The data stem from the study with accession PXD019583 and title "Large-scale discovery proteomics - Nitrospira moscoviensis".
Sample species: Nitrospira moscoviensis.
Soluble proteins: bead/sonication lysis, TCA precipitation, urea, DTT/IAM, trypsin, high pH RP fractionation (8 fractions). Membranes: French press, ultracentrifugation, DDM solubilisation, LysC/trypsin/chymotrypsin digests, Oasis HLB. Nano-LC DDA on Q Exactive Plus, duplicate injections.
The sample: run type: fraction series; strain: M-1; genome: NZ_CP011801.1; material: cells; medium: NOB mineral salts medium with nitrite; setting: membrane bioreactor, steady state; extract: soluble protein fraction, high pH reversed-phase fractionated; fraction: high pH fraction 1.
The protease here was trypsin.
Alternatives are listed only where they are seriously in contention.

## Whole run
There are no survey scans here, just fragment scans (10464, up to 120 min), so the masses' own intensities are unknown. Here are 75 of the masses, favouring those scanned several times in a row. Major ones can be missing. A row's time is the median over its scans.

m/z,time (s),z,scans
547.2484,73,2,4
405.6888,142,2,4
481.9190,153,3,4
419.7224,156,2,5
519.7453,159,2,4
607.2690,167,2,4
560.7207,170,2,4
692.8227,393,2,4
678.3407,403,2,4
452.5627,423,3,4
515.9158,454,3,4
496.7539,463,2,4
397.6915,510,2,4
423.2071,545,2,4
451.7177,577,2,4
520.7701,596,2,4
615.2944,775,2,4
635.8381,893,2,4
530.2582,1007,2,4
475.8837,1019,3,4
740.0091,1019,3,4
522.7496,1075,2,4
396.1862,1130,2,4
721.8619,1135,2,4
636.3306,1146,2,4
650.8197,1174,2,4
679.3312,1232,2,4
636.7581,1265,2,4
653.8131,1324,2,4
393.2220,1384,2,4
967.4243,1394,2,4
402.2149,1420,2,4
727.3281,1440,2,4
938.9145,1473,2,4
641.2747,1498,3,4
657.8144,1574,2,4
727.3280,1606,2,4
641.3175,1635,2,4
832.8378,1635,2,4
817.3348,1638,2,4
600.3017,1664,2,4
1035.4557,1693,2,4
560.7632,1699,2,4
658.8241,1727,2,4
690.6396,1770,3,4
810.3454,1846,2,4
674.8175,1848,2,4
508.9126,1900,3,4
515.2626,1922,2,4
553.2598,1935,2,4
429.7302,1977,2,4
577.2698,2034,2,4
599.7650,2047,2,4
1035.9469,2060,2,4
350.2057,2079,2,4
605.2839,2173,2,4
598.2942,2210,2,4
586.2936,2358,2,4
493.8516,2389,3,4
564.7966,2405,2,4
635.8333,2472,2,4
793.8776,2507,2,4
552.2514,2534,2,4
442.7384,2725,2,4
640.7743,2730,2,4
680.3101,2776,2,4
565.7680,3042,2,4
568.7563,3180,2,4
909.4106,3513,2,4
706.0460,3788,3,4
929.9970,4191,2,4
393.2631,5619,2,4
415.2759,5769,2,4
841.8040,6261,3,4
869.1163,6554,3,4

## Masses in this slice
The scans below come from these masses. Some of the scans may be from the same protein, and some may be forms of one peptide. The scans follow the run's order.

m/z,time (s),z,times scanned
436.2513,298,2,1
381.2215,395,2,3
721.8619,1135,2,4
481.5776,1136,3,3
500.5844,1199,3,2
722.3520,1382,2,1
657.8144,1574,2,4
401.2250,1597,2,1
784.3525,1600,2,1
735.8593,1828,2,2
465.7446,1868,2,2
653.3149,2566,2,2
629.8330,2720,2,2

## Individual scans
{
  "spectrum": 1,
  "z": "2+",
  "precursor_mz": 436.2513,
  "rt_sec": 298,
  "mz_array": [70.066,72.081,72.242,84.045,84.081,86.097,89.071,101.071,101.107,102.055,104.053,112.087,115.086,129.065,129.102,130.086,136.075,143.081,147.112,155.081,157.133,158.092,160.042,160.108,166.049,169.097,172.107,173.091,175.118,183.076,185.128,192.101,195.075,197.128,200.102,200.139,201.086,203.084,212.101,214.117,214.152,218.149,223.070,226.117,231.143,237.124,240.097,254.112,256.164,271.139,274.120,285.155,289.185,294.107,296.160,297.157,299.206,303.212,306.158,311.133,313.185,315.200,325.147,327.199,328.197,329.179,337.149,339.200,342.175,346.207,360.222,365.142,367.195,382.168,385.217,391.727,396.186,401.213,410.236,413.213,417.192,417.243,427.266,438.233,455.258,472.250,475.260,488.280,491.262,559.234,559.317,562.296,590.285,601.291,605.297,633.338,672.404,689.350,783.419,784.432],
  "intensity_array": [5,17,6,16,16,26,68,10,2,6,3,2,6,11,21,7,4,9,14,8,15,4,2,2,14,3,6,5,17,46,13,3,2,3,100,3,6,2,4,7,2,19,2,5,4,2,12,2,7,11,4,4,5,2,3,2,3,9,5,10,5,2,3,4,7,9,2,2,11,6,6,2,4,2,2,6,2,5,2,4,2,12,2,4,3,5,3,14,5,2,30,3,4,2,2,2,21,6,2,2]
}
ID: AQIAAAQAK
How sure: near certain
Lower-ranked matches: none found
Annotated peaks: 84.045: imm(Q-NH3) | 84.081: imm(K-NH3) | 86.097: imm(L/I) | 101.071: imm(Q) | 101.107: imm(K) | 115.086: AA-CO internal | 129.102: y1-H2O | 130.086: y1-NH3 | 143.081: AA internal | 147.112: y1 | 157.133: IA-CO internal | 172.107: a2 | 183.076: b2-NH3 | 185.128: IA internal | 200.102: b2 | 200.139: y2-H2O | 214.117: AAA internal | 218.149: y2 | 256.164: IAA internal | 271.139: AAQ internal | 296.160: b3-NH3 | 313.185: b3 | 327.199: IAAA internal | 328.197: y3-H2O | 329.179: y3-NH3 | 342.175: AAAQ internal | 346.207: y3 | 367.195: b4-NH3 | 417.243: y4 | 427.266: a5 | 438.233: b5-NH3 | 455.258: b5 | 488.280: y5 | 559.317: y6 | 672.404: y7

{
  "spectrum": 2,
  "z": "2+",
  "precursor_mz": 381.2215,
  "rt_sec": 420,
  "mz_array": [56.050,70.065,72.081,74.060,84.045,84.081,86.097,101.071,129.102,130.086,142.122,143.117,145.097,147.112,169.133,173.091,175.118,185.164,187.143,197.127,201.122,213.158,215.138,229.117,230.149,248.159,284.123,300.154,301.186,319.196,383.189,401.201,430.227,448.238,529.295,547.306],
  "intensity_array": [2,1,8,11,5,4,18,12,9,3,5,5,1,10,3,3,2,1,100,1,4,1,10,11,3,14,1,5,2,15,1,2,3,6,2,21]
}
ID: TIVEATK
How sure: near certain
Lower-ranked matches: none found
Annotated peaks: 72.081: imm(V) | 74.060: a1 | 84.045: imm(E-H2O) | 84.081: imm(K-NH3) | 86.097: imm(L/I) | 129.102: y1-H2O | 130.086: y1-NH3 | 145.097: AT-CO internal | 147.112: y1 | 173.091: AT internal | 185.164: IV-CO internal | 187.143: a2 | 197.127: b2-H2O | 201.122: VE-CO internal | 213.158: IV internal | 215.138: b2 | 229.117: VE internal | 230.149: y2-H2O | 248.159: y2 | 300.154: VEA internal | 301.186: y3-H2O | 319.196: y3 | 401.201: VEAT internal | 430.227: y4-H2O | 448.238: y4 | 529.295: y5-H2O | 547.306: y5

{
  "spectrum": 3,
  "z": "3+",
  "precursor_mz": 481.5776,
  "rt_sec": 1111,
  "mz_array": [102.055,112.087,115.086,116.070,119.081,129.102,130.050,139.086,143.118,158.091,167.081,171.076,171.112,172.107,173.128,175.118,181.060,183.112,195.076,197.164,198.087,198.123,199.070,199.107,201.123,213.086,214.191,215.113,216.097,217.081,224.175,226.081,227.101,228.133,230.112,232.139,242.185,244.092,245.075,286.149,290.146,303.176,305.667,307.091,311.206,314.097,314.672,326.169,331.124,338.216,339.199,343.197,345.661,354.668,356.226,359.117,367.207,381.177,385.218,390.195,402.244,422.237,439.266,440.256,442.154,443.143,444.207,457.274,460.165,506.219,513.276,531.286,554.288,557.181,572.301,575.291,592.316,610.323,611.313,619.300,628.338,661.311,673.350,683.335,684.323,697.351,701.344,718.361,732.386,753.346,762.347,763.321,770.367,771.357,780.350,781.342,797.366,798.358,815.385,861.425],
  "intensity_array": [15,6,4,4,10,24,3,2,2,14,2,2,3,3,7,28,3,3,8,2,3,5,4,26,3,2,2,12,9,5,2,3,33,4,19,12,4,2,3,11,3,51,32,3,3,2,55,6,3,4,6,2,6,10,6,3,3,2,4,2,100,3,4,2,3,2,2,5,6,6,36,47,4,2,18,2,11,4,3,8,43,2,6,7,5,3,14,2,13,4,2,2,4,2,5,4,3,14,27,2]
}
ID: KLNTDENPEVAGR
How sure: near certain
Lower-ranked matches: none found
Annotated peaks: 102.055: imm(E) | 112.087: imm(R-NH3) | 143.118: VA-CO internal | 158.091: y1-NH3 | 171.112: VA internal | 175.118: y1 | 198.087: NT-H2O internal | 199.070: TD-H2O internal | 199.107: PE-CO internal | 214.191: a2 | 215.113: y2-NH3 | 216.097: NT internal | 217.081: TD internal | 224.175: b2-H2O | 226.081: EN-H2O internal | 227.101: PE internal | 228.133: LN internal | 232.139: y2 | 242.185: b2 | 244.092: EN internal | 245.075: DE internal | 286.149: y3-NH3 | 303.176: y3 | 305.667: y6-H2O++ | 314.672: y6++ | 326.169: PEV internal | 331.124: NTD internal | 338.216: b3-H2O | 339.199: b3-NH3 | 356.226: b3 | 359.117: DEN internal | 385.218: y4-NH3 | 402.244: y4 | 439.266: b4-H2O | 444.207: LNTD internal | 457.274: b4 | 460.165: NTDE internal | 513.276: y5-H2O | 531.286: y5 | 554.288: b5-H2O | 572.301: b5 | 610.323: y6-H2O | 611.313: y6-NH3 | 628.338: y6 | 673.350: a6 | 683.335: b6-H2O | 701.344: b6 | 798.358: b7-NH3 | 815.385: b7

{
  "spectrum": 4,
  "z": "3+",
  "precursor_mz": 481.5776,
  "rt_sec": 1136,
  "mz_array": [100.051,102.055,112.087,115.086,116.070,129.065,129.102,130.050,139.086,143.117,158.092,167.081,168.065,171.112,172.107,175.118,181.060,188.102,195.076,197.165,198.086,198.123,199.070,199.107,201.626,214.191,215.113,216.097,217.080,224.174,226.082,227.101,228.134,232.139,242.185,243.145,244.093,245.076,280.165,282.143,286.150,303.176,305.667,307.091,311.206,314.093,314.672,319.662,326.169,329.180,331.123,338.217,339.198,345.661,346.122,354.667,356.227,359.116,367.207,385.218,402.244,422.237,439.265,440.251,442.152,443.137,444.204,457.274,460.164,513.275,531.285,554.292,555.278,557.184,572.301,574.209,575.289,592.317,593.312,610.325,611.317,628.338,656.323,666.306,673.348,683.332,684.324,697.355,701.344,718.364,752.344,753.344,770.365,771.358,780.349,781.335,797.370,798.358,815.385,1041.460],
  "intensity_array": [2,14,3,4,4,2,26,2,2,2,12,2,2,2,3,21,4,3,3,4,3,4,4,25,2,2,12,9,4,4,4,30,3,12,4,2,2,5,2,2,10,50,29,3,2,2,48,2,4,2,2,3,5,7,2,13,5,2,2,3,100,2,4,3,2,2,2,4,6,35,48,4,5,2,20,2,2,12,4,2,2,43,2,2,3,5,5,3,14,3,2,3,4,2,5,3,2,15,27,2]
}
The same precursor as scan 3 and at about the same time. Shared peaks include that scan's b7, y1, y2, y3, y4, y5, y6 and y6++.
ID: KLNTDENPEVAGR
How sure: near certain
Lower-ranked matches: none found
Annotated peaks: 102.055: imm(E) | 112.087: imm(R-NH3) | 129.065: AG internal | 143.117: VA-CO internal | 158.092: y1-NH3 | 171.112: VA internal | 175.118: y1 | 188.102: NT-CO internal | 198.086: NT-H2O internal | 199.070: TD-H2O internal | 199.107: PE-CO internal | 201.626: y4++ | 214.191: a2 | 215.113: y2-NH3 | 216.097: NT internal | 217.080: TD internal | 224.174: b2-H2O | 226.082: EN-H2O internal | 227.101: PE internal | 228.134: LN internal | 232.139: y2 | 242.185: b2 | 244.093: EN internal | 245.076: DE internal | 286.150: y3-NH3 | 303.176: y3 | 305.667: y6-H2O++ | 314.672: y6++ | 326.169: PEV internal | 329.180: LNT internal | 331.123: NTD internal | 338.217: b3-H2O | 339.198: b3-NH3 | 346.122: TDE internal | 356.227: b3 | 359.116: DEN internal | 385.218: y4-NH3 | 402.244: y4 | 439.265: b4-H2O | 440.251: b4-NH3 | 444.204: LNTD internal | 457.274: b4 | 460.164: NTDE internal | 513.275: y5-H2O | 531.285: y5 | 554.292: b5-H2O | 555.278: b5-NH3 | 572.301: b5 | 610.325: y6-H2O | 611.317: y6-NH3 | 628.338: y6 | 673.348: a6 | 683.332: b6-H2O | 701.344: b6 | 797.370: b7-H2O | 798.358: b7-NH3 | 815.385: b7

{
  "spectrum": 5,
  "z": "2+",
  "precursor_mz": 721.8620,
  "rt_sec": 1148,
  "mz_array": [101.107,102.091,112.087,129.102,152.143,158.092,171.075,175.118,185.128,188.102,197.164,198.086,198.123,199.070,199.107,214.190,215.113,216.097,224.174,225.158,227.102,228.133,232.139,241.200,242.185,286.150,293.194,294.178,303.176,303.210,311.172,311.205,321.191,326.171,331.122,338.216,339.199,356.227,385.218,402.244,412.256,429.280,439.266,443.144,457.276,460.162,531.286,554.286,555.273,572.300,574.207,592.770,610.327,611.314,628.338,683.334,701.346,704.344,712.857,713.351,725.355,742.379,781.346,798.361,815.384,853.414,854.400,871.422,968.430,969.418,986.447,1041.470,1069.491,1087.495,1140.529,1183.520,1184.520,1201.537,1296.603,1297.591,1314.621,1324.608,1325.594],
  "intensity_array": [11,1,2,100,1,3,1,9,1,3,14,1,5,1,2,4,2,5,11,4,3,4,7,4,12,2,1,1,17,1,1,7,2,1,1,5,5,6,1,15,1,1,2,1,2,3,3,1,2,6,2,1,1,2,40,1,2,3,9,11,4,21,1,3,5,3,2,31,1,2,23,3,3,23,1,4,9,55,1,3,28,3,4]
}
The same neutral mass as scan 3, in a different charge state. Recurring here: scan 3's b6, b7, y1, y2, y3, y4, y5 and y6.
ID: KLNTDENPEVAGR
How sure: near certain
Lower-ranked matches: none found
Annotated peaks: 101.107: a1 | 112.087: imm(R-NH3) | 158.092: y1-NH3 | 175.118: y1 | 188.102: NT-CO internal | 198.086: NT-H2O internal | 199.107: PE-CO internal | 214.190: a2 | 215.113: y2-NH3 | 216.097: NT internal | 224.174: b2-H2O | 225.158: b2-NH3 | 227.102: PE internal | 228.133: LN internal | 232.139: y2 | 242.185: b2 | 286.150: y3-NH3 | 303.176: y3 | 326.171: PEV internal | 331.122: NTD internal | 338.216: b3-H2O | 339.199: b3-NH3 | 356.227: b3 | 385.218: y4-NH3 | 402.244: y4 | 429.280: a4 | 439.266: b4-H2O | 457.276: b4 | 460.162: NTDE internal | 531.286: y5 | 554.286: b5-H2O | 555.273: b5-NH3 | 572.300: b5 | 610.327: y6-H2O | 611.314: y6-NH3 | 628.338: y6 | 683.334: b6-H2O | 701.346: b6 | 712.857: p-H2O++ | 713.351: p-NH3++ | 725.355: y7-NH3 | 742.379: y7 | 798.361: b7-NH3 | 815.384: b7 | 853.414: y8-H2O | 854.400: y8-NH3 | 871.422: y8 | 968.430: y9-H2O | 969.418: y9-NH3 | 986.447: y9 | 1041.470: b9 | 1069.491: y10-H2O | 1087.495: y10 | 1183.520: y11-H2O | 1184.520: y11-NH3 | 1201.537: y11 | 1296.603: y12-H2O | 1297.591: y12-NH3 | 1314.621: y12

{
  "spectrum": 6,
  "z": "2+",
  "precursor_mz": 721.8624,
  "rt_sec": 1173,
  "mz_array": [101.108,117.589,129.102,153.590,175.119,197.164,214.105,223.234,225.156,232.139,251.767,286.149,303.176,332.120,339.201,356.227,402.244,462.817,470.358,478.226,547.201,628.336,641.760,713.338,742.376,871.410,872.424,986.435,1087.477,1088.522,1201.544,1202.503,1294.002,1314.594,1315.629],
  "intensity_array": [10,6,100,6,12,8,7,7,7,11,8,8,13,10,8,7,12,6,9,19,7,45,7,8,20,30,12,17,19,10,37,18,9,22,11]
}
Same neutral mass as scan 3, at another charge. Recurring here: that scan's b3, y1, y2, y3, y4 and y6.
ID: KLNTDENPEVAGR
How sure: near certain
Lower-ranked matches: none found
Annotated peaks: 101.108: a1 | 175.119: y1 | 225.156: b2-NH3 | 232.139: y2 | 286.149: y3-NH3 | 303.176: y3 | 339.201: b3-NH3 | 356.227: b3 | 402.244: y4 | 628.336: y6 | 713.338: p-NH3++ | 742.376: y7 | 871.410: y8 | 986.435: y9 | 1087.477: y10 | 1201.544: y11

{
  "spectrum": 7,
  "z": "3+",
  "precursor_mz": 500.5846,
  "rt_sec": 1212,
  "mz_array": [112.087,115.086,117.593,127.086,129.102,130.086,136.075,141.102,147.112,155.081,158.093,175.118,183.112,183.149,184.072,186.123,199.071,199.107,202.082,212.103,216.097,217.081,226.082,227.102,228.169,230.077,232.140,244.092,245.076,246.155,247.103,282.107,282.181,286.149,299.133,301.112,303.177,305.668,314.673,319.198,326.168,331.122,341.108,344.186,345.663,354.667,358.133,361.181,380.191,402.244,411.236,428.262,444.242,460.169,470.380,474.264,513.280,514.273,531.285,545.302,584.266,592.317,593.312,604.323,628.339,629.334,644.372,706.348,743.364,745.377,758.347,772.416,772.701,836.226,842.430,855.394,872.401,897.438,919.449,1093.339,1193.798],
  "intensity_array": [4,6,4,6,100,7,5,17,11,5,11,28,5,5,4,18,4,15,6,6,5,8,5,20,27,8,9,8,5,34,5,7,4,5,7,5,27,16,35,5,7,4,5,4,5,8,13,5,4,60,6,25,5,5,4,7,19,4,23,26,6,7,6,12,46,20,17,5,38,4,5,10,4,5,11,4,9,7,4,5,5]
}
Relative to scan 3, the neutral mass is about 57.02 Da heavier. Shared peaks include scan 3's y1, y2, y3, y4, y5, y6 and y6++. Moved by the same mass: that scan's b7 to 872.401.
ID: [Carbamidomethyl]-KLNTDENPEVAGR
How sure: toss-up
Lower-ranked matches: K[Carbamidomethyl]LNTDENPEVAGR - long shot
Annotated peaks for the leading candidate: 112.087: imm(R-NH3) | 141.102: b2-H2O++ | 158.093: y1-NH3 | 175.118: y1 | 186.123: b1 | 232.140: y2 | 282.181: b2-NH3 | 286.149: y3-NH3 | 303.177: y3 | 305.668: y6-H2O++ | 314.673: y6++ | 326.168: PEV internal | 331.122: NTD internal | 402.244: y4 | 513.280: y5-H2O | 531.285: y5 | 628.339: y6 | 872.401: b7

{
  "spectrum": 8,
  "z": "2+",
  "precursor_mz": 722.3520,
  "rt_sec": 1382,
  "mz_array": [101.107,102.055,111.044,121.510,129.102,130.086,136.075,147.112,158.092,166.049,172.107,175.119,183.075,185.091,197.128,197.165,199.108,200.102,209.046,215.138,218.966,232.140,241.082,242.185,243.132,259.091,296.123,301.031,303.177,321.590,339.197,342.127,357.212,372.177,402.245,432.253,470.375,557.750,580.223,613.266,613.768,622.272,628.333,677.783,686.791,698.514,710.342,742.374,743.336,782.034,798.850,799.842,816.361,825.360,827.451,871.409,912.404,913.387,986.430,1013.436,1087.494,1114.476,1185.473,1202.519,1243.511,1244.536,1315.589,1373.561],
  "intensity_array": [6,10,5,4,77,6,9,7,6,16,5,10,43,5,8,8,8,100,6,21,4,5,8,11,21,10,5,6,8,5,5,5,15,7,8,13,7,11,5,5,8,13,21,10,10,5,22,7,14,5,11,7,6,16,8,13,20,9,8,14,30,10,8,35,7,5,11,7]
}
Compared with scan 3, the neutral mass is about 0.98 Da heavier. The peaks in common include scan 3's b2, y1, y2, y3, y4 and y6. Moved by the same mass: that scan's b3 to 357.212, b7 to 816.361.
ID: KLN[Deamidated]TDENPEVAGR
How sure: near certain
Lower-ranked matches: none found
Annotated peaks: 101.107: a1 | 102.055: imm(E) | 158.092: y1-NH3 | 175.119: y1 | 232.140: y2 | 242.185: b2 | 303.177: y3 | 339.197: b3-H2O | 357.212: b3 | 402.245: y4 | 628.333: y6 | 742.374: y7 | 816.361: b7 | 871.409: y8 | 1087.494: y10 | 1202.519: y11 | 1315.589: y12

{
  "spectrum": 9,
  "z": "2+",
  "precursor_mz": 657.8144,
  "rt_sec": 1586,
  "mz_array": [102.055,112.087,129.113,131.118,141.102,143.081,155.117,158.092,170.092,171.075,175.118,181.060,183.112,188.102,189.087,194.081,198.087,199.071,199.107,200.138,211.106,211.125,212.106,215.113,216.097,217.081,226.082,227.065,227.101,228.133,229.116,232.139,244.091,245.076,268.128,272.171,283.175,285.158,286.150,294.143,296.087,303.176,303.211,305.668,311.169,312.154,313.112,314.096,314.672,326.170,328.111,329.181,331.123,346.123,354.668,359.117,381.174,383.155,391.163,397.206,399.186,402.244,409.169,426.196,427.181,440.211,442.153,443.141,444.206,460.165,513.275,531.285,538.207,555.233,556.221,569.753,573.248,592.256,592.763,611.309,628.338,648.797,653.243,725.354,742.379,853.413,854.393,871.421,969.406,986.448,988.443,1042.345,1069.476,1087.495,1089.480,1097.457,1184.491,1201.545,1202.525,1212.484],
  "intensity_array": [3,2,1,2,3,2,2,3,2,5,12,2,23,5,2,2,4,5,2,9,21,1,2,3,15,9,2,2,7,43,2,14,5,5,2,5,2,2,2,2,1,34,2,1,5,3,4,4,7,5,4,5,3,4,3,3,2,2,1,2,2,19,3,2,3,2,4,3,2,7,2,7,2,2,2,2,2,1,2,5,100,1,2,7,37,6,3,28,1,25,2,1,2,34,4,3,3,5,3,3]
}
Compared with scan 5, the neutral mass is about 128.10 Da lighter. The peaks in common include scan 5's y4, y5, y6, y7, y8, y9, y10 and y11. Shifted by that mass: scan 5's b3 to 228.133 (b2 here), b4 to 329.181 (b3 here), b5 to 444.206 (b4 here), b6 to 573.248 (b5 here).
ID: LNTDENPEVAGR
How sure: near certain
Lower-ranked matches: none found
Annotated peaks: 102.055: imm(E) | 112.087: imm(R-NH3) | 129.113: imm(R) | 158.092: y1-NH3 | 175.118: y1 | 188.102: NT-CO internal | 189.087: TD-CO internal | 198.087: NT-H2O internal | 199.071: TD-H2O internal | 199.107: PE-CO internal | 200.138: a2 | 211.106: b2-NH3 | 215.113: y2-NH3 | 216.097: NT internal | 217.081: TD internal | 226.082: EN-H2O internal | 227.065: DE-H2O internal | 227.101: PE internal | 228.133: b2 | 229.116: EV internal | 232.139: y2 | 244.091: EN internal | 245.076: DE internal | 286.150: y3-NH3 | 303.176: y3 | 305.668: y6-H2O++ | 311.169: b3-H2O | 312.154: b3-NH3 | 313.112: NTD-H2O internal | 314.672: y6++ | 326.170: PEV internal | 328.111: TDE-H2O internal | 329.181: b3 | 331.123: NTD internal | 346.123: TDE internal | 359.117: DEN internal | 397.206: PEVA internal | 402.244: y4 | 426.196: b4-H2O | 427.181: b4-NH3 | 440.211: NPEV internal | 444.206: b4 | 460.165: NTDE internal | 513.275: y5-H2O | 531.285: y5 | 555.233: b5-H2O | 556.221: b5-NH3 | 573.248: b5 | 592.763: y11-NH3++ | 611.309: y6-NH3 | 628.338: y6 | 725.354: y7-NH3 | 742.379: y7 | 853.413: y8-H2O | 854.393: y8-NH3 | 871.421: y8 | 986.448: y9 | 1069.476: y10-H2O | 1087.495: y10 | 1201.545: y11

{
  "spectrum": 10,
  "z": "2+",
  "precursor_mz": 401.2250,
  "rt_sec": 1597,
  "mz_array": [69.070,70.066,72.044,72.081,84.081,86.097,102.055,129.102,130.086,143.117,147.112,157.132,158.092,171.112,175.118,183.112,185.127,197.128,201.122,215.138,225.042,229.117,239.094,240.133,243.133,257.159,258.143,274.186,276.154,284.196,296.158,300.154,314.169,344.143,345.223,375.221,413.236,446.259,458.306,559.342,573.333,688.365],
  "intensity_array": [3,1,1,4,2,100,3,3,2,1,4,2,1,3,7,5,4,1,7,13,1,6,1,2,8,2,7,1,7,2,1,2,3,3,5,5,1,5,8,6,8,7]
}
ID: LDDLAVR
How sure: near certain
Lower-ranked matches: none found
Annotated peaks: 72.081: imm(V) | 86.097: imm(L/I) | 143.117: AV-CO internal | 157.132: LA-CO internal | 158.092: y1-NH3 | 171.112: AV internal | 175.118: y1 | 185.127: LA internal | 201.122: a2 | 229.117: b2 | 257.159: y2-NH3 | 274.186: y2 | 284.196: LAV internal | 300.154: DLA internal | 344.143: b3 | 345.223: y3 | 458.306: y4 | 573.333: y5 | 688.365: y6

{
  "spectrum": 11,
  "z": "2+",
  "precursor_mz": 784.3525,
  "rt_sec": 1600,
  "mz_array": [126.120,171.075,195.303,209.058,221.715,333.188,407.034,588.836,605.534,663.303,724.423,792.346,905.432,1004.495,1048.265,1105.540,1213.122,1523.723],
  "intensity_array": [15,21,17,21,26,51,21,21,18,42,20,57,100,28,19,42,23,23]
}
ID: ETGFEVEVITGEEE
How sure: long shot
Lower-ranked matches: none found
Annotated peaks: 663.303: b6 | 792.346: b7 | 1004.495: b9 | 1105.540: b10

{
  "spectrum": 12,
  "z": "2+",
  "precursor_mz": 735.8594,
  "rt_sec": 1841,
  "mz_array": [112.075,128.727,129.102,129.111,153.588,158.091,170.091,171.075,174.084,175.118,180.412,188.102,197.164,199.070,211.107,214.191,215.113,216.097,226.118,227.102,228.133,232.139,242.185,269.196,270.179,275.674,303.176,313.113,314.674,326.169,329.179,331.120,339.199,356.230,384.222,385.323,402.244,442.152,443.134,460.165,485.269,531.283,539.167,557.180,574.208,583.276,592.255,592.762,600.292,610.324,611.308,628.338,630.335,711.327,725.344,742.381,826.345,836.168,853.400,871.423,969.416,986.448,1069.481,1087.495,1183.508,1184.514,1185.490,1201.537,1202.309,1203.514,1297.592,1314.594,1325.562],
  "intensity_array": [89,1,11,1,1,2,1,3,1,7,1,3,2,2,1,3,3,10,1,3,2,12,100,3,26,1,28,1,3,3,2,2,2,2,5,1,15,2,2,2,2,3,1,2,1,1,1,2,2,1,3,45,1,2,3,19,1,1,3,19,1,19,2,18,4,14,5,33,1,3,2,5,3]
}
ID: K[Formyl]LNTDENPEVAGR
How sure: toss-up
Lower-ranked matches: [Formyl]-KLNTDENPEVAGR - toss-up
Annotated peaks for the leading candidate: 129.102: a1 | 129.111: imm(R) | 158.091: y1-NH3 | 175.118: y1 | 188.102: NT-CO internal | 215.113: y2-NH3 | 216.097: NT internal | 227.102: PE internal | 228.133: LN internal | 232.139: y2 | 242.185: a2 | 270.179: b2 | 303.176: y3 | 313.113: NTD-H2O internal | 314.674: y6++ | 326.169: PEV internal | 329.179: LNT internal | 331.120: NTD internal | 356.230: a3 | 384.222: b3 | 402.244: y4 | 460.165: NTDE internal | 485.269: b4 | 531.283: y5 | 592.762: y11-NH3++ | 600.292: b5 | 610.324: y6-H2O | 611.308: y6-NH3 | 628.338: y6 | 711.327: b6-H2O | 742.381: y7 | 826.345: b7-NH3 | 871.423: y8 | 969.416: y9-NH3 | 986.448: y9 | 1069.481: b9 | 1087.495: y10 | 1184.514: y11-NH3 | 1201.537: y11 | 1297.592: y12-NH3

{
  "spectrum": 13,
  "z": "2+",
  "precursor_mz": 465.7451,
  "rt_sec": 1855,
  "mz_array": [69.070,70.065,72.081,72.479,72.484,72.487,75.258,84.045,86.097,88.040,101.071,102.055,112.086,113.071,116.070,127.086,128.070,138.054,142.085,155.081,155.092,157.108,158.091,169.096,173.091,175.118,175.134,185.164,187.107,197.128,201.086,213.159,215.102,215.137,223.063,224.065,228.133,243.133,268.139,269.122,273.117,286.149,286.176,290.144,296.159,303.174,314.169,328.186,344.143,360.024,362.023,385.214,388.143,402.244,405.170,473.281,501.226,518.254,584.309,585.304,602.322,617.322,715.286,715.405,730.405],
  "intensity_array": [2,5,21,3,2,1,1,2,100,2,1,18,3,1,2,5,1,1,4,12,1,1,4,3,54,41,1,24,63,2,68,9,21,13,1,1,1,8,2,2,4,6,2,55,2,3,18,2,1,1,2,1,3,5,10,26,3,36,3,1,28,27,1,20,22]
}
ID: AELVIDDR
How sure: near certain
Lower-ranked matches: none found
Annotated peaks: 72.081: imm(V) | 84.045: imm(E-H2O) | 86.097: imm(L/I) | 88.040: imm(D) | 102.055: imm(E) | 112.086: imm(R-NH3) | 157.108: y1-H2O | 158.091: y1-NH3 | 173.091: a2 | 175.118: y1 | 185.164: LV-CO internal | 201.086: b2 | 213.159: LV internal | 215.137: EL-CO internal | 243.133: EL internal | 273.117: y2-NH3 | 286.176: a3 | 290.144: y2 | 296.159: b3-H2O | 314.169: b3 | 328.186: VID internal | 344.143: IDD internal | 388.143: y3-NH3 | 405.170: y3 | 501.226: y4-NH3 | 518.254: y4 | 617.322: y5 | 730.405: y6

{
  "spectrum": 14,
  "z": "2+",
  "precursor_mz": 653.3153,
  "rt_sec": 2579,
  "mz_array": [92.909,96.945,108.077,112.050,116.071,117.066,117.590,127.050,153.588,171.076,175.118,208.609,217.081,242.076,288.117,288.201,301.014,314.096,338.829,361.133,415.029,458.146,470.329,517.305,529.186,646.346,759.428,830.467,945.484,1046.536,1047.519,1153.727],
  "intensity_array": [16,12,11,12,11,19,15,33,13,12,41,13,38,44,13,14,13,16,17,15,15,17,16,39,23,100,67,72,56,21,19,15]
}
ID: GSDTDAIEQTIR
How sure: near certain
Lower-ranked matches: none found
Annotated peaks: 117.066: a2 | 127.050: b2-H2O | 175.118: y1 | 217.081: DT internal | 242.076: b3-H2O | 288.117: TDA internal | 288.201: y2 | 361.133: b4 | 458.146: b5-H2O | 517.305: y4 | 529.186: b6-H2O | 646.346: y5 | 759.428: y6 | 830.467: y7 | 945.484: y8 | 1046.536: y9

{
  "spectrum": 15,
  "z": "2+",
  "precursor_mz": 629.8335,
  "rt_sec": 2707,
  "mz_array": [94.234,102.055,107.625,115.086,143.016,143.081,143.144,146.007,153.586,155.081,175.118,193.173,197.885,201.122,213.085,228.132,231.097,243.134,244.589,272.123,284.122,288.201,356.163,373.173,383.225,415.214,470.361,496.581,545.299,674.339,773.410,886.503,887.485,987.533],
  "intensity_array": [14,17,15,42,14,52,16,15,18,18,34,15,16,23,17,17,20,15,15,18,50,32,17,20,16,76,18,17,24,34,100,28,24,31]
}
ID: AAETIVEQEIR
How sure: near certain
Lower-ranked matches: none found
Annotated peaks: 102.055: imm(E) | 115.086: a2 | 143.081: b2 | 175.118: y1 | 213.085: ET-H2O internal | 231.097: ET internal | 243.134: EI internal | 272.123: b3 | 288.201: y2 | 373.173: b4 | 415.214: AETI internal | 545.299: y4 | 674.339: y5 | 773.410: y6 | 886.503: y7 | 987.533: y8

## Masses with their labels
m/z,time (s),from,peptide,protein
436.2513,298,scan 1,AQIAAAQAK,Coiled coil domain-containing protein (A0A0K2GHF3)
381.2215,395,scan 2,TIVEATK,aclA
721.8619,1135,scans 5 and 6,KLNTDENPEVAGR,trxA
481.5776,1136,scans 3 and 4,KLNTDENPEVAGR,trxA
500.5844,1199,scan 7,[Carbamidomethyl]-KLNTDENPEVAGR (uncertain),"trxA, if the peptide is right"
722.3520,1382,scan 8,KLN[Deamidated]TDENPEVAGR,trxA
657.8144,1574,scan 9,LNTDENPEVAGR,trxA
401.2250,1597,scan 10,LDDLAVR,ureB
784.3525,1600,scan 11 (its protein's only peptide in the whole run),ETGFEVEVITGEEE (only a guess),"gppA, if the peptide is right (rests on one peptide)"
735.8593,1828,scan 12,K[Formyl]LNTDENPEVAGR (site uncertain),trxA
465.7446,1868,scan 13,AELVIDDR,guaA
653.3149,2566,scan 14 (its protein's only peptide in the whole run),GSDTDAIEQTIR,SnoaL-like domain-containing protein (A0A0K2GIC2) (rests on one peptide)
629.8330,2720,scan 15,AAETIVEQEIR,guaA

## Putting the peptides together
- Scans 3, 4, 5, 6, 8, 9 and 12: 2 peptides of Thioredoxin (trxA, A0A0K2GBA9). These scans cover residues 75-87 of its 132 residues. Scan 7 may belong here too.
- Scans 13 and 15: 2 peptides of GMP synthase [glutamine-hydrolyzing] (guaA, A0A0K2GB03). These scans cover residues 109-116 and 419-429 of its 518 residues.